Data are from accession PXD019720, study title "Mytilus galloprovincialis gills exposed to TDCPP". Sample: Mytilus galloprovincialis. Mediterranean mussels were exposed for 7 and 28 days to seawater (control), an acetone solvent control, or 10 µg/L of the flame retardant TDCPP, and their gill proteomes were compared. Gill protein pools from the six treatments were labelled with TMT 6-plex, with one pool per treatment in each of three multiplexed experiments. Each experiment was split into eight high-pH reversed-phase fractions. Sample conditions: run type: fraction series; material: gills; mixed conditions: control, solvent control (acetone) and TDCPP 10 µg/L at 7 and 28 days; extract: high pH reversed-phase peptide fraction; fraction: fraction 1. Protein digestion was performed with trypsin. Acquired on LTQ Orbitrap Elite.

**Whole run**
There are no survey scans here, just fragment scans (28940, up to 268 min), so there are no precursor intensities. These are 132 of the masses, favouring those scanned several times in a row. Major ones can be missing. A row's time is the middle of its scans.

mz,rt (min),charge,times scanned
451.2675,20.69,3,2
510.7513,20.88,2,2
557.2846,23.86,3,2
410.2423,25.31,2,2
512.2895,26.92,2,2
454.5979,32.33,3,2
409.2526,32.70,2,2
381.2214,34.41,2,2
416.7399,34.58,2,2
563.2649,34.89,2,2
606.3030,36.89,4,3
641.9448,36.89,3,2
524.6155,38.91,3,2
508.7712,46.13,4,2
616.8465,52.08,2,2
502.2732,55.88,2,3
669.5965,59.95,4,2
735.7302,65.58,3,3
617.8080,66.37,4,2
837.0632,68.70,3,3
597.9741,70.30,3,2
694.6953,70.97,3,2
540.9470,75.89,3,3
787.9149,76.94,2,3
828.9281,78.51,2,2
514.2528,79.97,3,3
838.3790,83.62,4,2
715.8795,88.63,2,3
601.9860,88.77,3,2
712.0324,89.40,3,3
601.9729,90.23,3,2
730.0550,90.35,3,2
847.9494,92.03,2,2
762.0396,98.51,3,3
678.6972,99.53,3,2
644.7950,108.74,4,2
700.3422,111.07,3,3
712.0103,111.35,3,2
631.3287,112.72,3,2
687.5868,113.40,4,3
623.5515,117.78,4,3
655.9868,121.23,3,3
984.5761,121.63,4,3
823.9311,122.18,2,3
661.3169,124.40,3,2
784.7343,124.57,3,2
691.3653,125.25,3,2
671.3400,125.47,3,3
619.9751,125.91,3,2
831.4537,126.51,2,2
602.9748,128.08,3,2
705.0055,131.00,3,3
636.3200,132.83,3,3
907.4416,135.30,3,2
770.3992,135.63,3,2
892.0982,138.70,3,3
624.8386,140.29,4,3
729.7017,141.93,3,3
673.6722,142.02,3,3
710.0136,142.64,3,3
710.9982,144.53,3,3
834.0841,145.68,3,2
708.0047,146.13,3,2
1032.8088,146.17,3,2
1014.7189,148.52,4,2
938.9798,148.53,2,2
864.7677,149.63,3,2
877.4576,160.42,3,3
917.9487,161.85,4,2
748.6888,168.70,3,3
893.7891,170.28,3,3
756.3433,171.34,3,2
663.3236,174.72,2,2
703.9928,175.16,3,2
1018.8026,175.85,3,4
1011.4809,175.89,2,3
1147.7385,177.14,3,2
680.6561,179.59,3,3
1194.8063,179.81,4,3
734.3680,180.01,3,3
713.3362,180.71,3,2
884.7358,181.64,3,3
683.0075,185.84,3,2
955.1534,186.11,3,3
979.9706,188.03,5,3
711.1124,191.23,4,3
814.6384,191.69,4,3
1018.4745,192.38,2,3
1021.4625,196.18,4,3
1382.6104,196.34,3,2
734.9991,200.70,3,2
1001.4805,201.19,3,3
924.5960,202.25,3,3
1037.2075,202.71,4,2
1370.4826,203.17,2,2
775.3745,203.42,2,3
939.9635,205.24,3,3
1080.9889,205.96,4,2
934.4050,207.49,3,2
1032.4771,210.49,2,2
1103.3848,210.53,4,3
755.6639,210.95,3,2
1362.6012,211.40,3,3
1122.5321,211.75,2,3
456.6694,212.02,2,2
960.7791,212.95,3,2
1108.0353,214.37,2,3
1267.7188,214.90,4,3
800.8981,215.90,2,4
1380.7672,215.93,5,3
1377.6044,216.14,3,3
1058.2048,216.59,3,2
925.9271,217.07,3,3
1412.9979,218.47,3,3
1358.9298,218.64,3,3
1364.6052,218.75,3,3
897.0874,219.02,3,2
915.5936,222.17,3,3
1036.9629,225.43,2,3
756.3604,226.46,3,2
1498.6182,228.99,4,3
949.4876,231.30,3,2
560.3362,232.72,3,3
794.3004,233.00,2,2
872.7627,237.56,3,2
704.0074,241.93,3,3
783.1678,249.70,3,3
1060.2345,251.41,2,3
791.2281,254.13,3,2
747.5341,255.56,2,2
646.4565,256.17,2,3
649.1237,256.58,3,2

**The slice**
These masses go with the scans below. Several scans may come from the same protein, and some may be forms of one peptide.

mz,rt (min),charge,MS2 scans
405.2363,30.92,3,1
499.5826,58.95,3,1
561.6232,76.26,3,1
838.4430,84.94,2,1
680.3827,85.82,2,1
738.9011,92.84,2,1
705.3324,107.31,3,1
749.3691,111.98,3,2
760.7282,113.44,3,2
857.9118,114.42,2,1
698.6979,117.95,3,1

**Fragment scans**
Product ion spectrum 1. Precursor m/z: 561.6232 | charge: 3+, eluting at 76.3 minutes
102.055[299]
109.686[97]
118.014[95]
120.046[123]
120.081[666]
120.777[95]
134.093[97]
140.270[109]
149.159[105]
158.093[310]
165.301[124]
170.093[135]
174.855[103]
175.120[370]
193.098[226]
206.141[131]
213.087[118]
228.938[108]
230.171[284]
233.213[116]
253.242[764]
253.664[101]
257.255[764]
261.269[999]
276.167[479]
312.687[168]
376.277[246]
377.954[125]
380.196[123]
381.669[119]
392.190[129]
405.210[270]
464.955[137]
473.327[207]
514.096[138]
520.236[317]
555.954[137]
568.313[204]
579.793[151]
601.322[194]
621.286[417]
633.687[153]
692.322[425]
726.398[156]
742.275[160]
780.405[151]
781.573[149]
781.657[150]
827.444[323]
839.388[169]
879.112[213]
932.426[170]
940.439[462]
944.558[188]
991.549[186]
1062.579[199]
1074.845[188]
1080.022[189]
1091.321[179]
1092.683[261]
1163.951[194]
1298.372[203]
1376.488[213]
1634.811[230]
Explained peaks:
175.120,y1 +R
276.167,y2 +T
405.210,y3 +E
520.236,y4 +D
621.286,y5 +T
692.322,y6 +A
839.388,y7 +F
940.439,y8 +T
991.549,b6
1062.579,b7 +A
158.093,y1-NH3
726.398,b4-NH3
827.444,b5-NH3
555.954,precursor-NH3+++
102.055,E immonium
120.081,F immonium
230.171,tag ion
Likeliest peptide: (tmt)-IREDTFATDETR (very high)
Protein: Uncharacterized protein (MGAL_10B028446, A0A8B6GUY5)

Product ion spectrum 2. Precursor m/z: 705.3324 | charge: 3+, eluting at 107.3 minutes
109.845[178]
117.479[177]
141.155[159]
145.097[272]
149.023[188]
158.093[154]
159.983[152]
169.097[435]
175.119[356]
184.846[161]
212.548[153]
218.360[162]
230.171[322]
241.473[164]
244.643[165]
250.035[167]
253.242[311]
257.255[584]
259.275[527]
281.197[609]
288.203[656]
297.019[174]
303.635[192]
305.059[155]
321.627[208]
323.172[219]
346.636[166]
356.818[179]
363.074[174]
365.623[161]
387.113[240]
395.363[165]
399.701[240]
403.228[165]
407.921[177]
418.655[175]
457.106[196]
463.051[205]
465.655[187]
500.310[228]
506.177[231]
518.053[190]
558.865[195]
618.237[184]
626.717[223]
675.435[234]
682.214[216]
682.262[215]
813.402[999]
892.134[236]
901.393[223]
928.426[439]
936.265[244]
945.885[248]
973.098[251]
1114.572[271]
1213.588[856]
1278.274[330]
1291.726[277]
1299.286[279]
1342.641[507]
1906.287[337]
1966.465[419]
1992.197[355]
Explained peaks:
175.119,y1 +R
288.203,y2 +L
403.228,y3 +D
813.402,y6 +C(cam)LH
928.426,y7 +D
1213.588,y10 +TAI
1342.641,y11 +E
169.097,b2 +PA
901.393,b9
158.093,y1-NH3
323.172,b4-H2O
Likeliest peptide: PAATTDSQETAIDC(cam)LHDLR (high)
Protein: MAGUK p55 subfamily member 6 (MGAL_10B005294, A0A8B6DCW7)

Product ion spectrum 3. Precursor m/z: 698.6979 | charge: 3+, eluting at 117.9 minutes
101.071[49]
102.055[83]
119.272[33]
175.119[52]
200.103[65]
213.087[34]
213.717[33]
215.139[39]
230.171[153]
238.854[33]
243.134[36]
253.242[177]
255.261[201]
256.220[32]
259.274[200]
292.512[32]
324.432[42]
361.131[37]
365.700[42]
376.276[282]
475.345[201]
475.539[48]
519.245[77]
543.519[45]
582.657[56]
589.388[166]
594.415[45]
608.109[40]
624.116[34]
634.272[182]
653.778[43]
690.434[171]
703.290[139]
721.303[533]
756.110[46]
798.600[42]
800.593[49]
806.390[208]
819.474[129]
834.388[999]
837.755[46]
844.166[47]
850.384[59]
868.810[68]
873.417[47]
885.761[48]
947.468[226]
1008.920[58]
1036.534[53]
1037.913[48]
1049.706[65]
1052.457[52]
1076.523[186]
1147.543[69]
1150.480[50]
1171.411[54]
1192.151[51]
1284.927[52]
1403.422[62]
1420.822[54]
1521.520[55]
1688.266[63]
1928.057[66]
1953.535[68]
Explained peaks:
376.276,y1 +K(tmt)
475.345,y2 +V
589.388,y3 +N
690.434,y4 +T
819.474,y5 +E
519.245,b2 +(tmt)-C(cam)E
634.272,b3 +D
721.303,b4 +S
834.388,b5 +L
947.468,b6 +L
1076.523,b7 +E
1147.543,b8 +A
703.290,b4-H2O
806.390,a5
200.103,internal AQ
215.139,internal LE-CO
243.134,internal LE
101.071,Q immonium
102.055,E immonium
230.171,tag ion
Likeliest peptide: (tmt)-C(cam)EDSLLEAQETNVK(tmt) (very high)
Protein: Uncharacterized protein (MGAL_10B005399, A0A8B6FD06)

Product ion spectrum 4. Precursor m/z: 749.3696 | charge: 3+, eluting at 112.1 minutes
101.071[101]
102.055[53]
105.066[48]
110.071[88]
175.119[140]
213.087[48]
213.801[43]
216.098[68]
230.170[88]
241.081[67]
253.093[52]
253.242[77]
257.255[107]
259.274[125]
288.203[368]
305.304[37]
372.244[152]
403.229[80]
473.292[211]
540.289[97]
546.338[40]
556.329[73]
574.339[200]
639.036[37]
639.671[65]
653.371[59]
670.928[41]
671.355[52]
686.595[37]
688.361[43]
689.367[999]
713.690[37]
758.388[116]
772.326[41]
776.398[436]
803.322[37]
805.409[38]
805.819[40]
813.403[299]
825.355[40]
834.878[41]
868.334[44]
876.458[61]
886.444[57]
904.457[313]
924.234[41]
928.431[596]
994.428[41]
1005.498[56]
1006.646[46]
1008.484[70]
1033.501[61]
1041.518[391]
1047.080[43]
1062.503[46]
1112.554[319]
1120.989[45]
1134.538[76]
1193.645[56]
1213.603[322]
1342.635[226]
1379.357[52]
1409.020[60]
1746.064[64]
Compared with scan 2, this peptide measures about 132.11 Da heavier. Recurring here: scan 2's y1, y2, y3, y6, y7, y10 and y11. Shifted by that mass: that scan's b9 to 1033.501 (b8 here).
Explained peaks:
175.119,y1 +R
288.203,y2 +L
403.229,y3 +D
540.289,y4 +H
653.371,y5 +L
813.403,y6 +C(cam)
928.431,y7 +D
1041.518,y8 +I
1112.554,y9 +A
1213.603,y10 +T
1342.635,y11 +E
372.244,b2 +(tmt)-AA
473.292,b3 +T
574.339,b4 +T
689.367,b5 +D
776.398,b6 +S
904.457,b7 +Q
1033.501,b8 +E
1134.538,b9 +T
556.329,b4-H2O
671.355,b5-H2O
758.388,b6-H2O
886.444,b7-H2O
876.458,a7
216.098,internal SQ
253.093,internal HD
101.071,Q immonium
102.055,E immonium
110.071,H immonium
230.170,tag ion
Likeliest peptide: (tmt)-AATTDSQETAIDC(cam)LHDLR (very high)
Protein: MAGUK p55 subfamily member 6 (MGAL_10B005294, A0A8B6DCW7)

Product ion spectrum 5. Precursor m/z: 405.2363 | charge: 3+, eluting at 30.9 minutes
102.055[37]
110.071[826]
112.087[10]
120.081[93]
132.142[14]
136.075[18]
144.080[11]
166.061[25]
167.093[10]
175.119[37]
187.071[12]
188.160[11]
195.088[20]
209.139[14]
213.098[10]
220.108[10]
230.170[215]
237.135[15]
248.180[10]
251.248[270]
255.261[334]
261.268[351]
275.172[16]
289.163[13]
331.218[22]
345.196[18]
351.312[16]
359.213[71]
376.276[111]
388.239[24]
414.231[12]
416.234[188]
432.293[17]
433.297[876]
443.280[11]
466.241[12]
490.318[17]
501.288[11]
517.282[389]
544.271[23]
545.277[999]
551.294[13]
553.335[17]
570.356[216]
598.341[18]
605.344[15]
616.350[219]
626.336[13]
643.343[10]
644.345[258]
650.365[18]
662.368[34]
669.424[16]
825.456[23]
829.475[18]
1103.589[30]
Explained peaks:
376.276,y1 +K(tmt)
433.297,y2 +G
570.356,y3 +H
669.424,y4 +V
359.213,b1 +(tmt)-E
416.234,b2 +G
545.277,b3 +E
644.345,b4 +V
553.335,y3-NH3
626.336,b4-H2O
331.218,a1
388.239,a2
517.282,a3
616.350,a4
167.093,internal HG-CO
187.071,internal GE
195.088,internal HG
209.139,internal VH-CO
237.135,internal VH
102.055,E immonium
110.071,H immonium
230.170,tag ion
Likeliest peptide: (tmt)-EGEVHGK(tmt) (very high)
Protein: MAGUK p55 subfamily member 6 (MGAL_10B005294, A0A8B6DCW7)

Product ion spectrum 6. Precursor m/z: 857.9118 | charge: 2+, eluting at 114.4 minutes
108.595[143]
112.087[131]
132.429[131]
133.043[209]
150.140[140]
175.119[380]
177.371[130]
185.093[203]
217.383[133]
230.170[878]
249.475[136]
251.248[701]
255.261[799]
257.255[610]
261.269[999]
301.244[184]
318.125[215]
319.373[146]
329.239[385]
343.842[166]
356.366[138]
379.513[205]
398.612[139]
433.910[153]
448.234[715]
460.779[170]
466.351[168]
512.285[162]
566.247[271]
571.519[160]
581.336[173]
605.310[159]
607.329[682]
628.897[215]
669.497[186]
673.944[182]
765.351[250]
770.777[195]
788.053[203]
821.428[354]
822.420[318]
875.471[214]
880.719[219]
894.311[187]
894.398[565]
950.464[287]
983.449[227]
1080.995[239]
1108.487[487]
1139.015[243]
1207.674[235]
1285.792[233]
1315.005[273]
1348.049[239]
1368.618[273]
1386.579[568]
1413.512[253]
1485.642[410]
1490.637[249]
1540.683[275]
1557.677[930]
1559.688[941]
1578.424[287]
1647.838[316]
Explained peaks:
175.119,y1 +R
448.234,y3 +LC(cam)
765.351,y6 +TTD
894.398,y7 +E
1108.487,y9 +VD
1386.579,y11 +YD
329.239,b1 +(tmt)-V
607.329,b3 +YD
821.428,b5 +VD
950.464,b6 +E
1540.683,b11
318.125,y2-NH3
301.244,a1
112.087,R-NH3 immonium
133.043,C(cam) immonium
230.170,tag ion
Likeliest peptide: (tmt)-VYDVDETTDLC(cam)R (very high)
Protein: Tctex1 domain-containing protein 2 (MGAL_10B016083, A0A8B6ER90)

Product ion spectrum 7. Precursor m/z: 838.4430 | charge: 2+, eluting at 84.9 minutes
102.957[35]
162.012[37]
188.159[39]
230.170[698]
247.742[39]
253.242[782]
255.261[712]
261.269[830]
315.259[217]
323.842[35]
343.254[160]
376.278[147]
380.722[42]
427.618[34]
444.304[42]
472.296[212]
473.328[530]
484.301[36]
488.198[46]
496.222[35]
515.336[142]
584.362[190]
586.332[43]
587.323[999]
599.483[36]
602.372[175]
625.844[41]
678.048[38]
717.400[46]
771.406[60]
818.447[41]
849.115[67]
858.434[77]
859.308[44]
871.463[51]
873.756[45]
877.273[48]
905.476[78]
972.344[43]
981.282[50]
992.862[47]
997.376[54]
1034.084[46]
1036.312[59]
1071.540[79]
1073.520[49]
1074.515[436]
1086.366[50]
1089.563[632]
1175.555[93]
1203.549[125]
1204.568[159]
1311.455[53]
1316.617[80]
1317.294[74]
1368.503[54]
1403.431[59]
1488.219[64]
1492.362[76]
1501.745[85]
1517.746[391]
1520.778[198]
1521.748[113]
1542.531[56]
Explained peaks:
376.278,y1 +K(tmt)
473.328,y2 +P
602.372,y3 +E
717.400,y4 +D
818.447,y5 +T
905.476,y6 +S
1089.563,y8 +PS
343.254,b1 +(tmt)-I
472.296,b2 +E
587.323,b3 +D
771.406,b5 +PS
858.434,b6 +S
1074.515,b8 +TD
1203.549,b9 +E
584.362,y3-H2O
1071.540,y8-H2O
1316.617,y10-NH3
315.259,a1
444.304,a2
1175.555,a9
488.198,internal PSSTD
230.170,tag ion
Likeliest peptide: (tmt)-IEDPSSTDEPK(tmt) (very high)
Protein: Kinesin-like protein 6 (MGAL_10B076304, A0A8B6FW02)

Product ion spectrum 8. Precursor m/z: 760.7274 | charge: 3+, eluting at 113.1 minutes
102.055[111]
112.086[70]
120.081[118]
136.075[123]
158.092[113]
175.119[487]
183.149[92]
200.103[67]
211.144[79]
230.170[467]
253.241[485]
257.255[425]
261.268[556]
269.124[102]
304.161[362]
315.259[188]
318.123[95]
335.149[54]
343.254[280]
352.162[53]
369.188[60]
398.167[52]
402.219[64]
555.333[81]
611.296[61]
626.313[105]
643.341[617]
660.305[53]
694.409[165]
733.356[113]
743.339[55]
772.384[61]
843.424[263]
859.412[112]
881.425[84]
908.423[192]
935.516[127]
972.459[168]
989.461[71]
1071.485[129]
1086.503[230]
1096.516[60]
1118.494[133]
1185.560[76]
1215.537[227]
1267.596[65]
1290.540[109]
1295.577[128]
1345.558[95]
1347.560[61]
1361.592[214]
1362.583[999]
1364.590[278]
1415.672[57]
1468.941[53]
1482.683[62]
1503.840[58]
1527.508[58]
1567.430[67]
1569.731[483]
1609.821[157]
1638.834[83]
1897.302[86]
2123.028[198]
Explained peaks:
175.119,y1 +R
304.161,y2 +E
643.341,y5 +PLE
772.384,y6 +E
843.424,y7 +A
972.459,y8 +E
1086.503,y9 +N
1215.537,y10 +E
1415.672,y12 +SL
1569.731,y14 +PG
343.254,b1 +(tmt)-L
555.333,b3 +PD
158.092,y1-NH3
626.313,y5-NH3
694.409,b4-NH3
935.516,b7-NH3
315.259,a1
369.188,internal PDR
102.055,E immonium
112.086,R-NH3 immonium
230.170,tag ion
Likeliest peptide: (tmt)-LPDRPGSLENEAEPLEER (very high)
Protein: Caspase family p20 domain-containing protein (MGAL_10B021956, A0A8B6H770)
Probable co-eluting peptide: (tmt)-GDEETFYLC(cam)R, 2+, precursor 759.86. Ions: y2 335.149, b2 402.219, y4 611.296, b4 660.305, y6 859.412, b6 908.423, b7 1071.485

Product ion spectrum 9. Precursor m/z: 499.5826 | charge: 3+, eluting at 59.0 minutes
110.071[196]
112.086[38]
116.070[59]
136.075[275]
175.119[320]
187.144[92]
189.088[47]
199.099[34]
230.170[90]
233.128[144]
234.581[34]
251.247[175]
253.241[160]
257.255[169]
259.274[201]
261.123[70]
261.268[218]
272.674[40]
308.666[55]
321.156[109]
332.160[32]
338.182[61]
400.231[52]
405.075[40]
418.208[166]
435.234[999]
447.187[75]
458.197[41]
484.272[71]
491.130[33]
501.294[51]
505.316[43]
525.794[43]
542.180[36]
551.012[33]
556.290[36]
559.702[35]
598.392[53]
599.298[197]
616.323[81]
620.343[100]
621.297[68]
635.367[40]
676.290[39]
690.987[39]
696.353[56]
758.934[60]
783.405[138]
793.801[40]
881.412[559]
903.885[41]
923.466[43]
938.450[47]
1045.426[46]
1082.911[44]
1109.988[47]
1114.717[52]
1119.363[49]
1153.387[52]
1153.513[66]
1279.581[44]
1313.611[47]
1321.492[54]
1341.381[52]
Explained peaks:
175.119,y1 +R
338.182,y2 +Y
435.234,y3 +P
621.297,y5 +AD
881.412,y7 +PY
501.294,b2 +(tmt)-RD
616.323,b3 +D
308.666,b3++
321.156,y2-NH3
418.208,y3-NH3
484.272,b2-NH3
599.298,b3-NH3
696.353,b4-NH3
233.128,internal PY-CO
261.123,internal PY
332.160,internal PYA
447.187,internal DPYA
112.086,R-NH3 immonium
136.075,Y immonium
230.170,tag ion
Likeliest peptide: (tmt)-RDDPYADPYR (very high)
Protein: RRM domain-containing protein (MGAL_10B020971, A0A8B6BZT7)

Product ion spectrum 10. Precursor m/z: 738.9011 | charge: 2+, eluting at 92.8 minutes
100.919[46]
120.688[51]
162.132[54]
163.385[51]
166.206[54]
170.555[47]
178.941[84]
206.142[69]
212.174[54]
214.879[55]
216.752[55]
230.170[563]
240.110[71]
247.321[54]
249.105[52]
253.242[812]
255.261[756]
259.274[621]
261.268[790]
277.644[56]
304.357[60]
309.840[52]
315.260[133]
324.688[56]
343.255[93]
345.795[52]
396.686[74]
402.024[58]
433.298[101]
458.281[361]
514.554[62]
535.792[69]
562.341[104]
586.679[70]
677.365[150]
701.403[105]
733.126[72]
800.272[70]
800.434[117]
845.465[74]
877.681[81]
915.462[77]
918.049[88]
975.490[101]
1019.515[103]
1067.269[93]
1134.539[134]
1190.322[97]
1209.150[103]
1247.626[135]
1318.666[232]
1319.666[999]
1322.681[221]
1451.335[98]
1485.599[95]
Explained peaks:
433.298,y2 +GK(tmt)
562.341,y3 +E
677.365,y4 +D
1019.515,y7 +VQD
1134.539,y8 +D
343.255,b1 +(tmt)-L
458.281,b2 +D
800.434,b5 +VQD
915.462,b6 +D
315.260,a1
230.170,tag ion
Likeliest peptide: (tmt)-LDVQDDEGK(tmt) (very high)
Protein: Uncharacterized protein (MGAL_10B005399, A0A8B6FD06)

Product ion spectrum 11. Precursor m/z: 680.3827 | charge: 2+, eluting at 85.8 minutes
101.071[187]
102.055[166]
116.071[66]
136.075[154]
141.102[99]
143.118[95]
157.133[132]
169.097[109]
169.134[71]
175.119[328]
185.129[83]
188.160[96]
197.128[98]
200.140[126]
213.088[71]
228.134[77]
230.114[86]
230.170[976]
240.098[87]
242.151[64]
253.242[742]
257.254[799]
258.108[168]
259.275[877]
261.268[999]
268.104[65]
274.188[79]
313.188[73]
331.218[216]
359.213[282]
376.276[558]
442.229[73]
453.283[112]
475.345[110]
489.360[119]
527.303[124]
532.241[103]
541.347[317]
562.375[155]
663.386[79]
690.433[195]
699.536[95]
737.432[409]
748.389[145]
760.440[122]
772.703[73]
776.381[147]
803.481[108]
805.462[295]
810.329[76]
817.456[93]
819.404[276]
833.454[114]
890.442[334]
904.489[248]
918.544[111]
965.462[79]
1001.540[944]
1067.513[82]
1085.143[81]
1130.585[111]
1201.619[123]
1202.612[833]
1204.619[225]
Explained peaks:
175.119,y1 +R
274.188,y2 +V
541.347,y5 +APV
833.454,y7 +YE
904.489,y8 +A
1001.540,y9 +P
359.213,b1 +(tmt)-E
527.303,b3 +PA
819.404,b5 +YE
890.442,b6 +A
453.283,y4-NH3
331.218,a1
532.241,internal PAYEA
102.055,E immonium
136.075,Y immonium
230.170,tag ion
Likeliest peptide: (tmt)-EPAYEAPVVR (high)
Protein: RRM domain-containing protein (MGAL_10B020971, A0A8B6BZT7)

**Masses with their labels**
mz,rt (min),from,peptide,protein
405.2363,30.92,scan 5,(tmt)-EGEVHGK(tmt),MAGUK p55 subfamily member 6 (A0A8B6DCW7)
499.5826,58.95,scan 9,(tmt)-RDDPYADPYR,RRM domain-containing protein (A0A8B6BZT7)
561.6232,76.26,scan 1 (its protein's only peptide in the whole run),(tmt)-IREDTFATDETR,Uncharacterized protein (A0A8B6GUY5) (rests on one peptide)
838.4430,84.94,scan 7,(tmt)-IEDPSSTDEPK(tmt),Kinesin-like protein 6 (A0A8B6FW02)
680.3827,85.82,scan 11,(tmt)-EPAYEAPVVR,RRM domain-containing protein (A0A8B6BZT7)
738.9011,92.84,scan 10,(tmt)-LDVQDDEGK(tmt),Uncharacterized protein (A0A8B6FD06)
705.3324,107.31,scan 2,PAATTDSQETAIDC(cam)LHDLR,MAGUK p55 subfamily member 6 (A0A8B6DCW7)
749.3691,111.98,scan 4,(tmt)-AATTDSQETAIDC(cam)LHDLR,MAGUK p55 subfamily member 6 (A0A8B6DCW7)
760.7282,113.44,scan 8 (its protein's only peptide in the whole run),(tmt)-LPDRPGSLENEAEPLEER,Caspase family p20 domain-containing protein (A0A8B6H770) (rests on one peptide)
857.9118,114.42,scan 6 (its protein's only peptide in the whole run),(tmt)-VYDVDETTDLC(cam)R,Tctex1 domain-containing protein 2 (A0A8B6ER90) (rests on one peptide)
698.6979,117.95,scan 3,(tmt)-C(cam)EDSLLEAQETNVK(tmt),Uncharacterized protein (A0A8B6FD06)

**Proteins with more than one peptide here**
- Scans 2, 4 and 5: 3 peptides of MAGUK p55 subfamily member 6 (MGAL_10B005294, A0A8B6DCW7). These scans cover residues 2-20 and 398-404 of its 569 residues.
- Scans 3 and 10: 2 peptides of Uncharacterized protein (MGAL_10B005399, A0A8B6FD06). These scans cover residues 58-71 and 391-399 of its 596 residues.
- Scans 9 and 11: 2 peptides of RRM domain-containing protein (MGAL_10B020971, A0A8B6BZT7). These scans cover residues 296-305 and 347-356 of its 705 residues.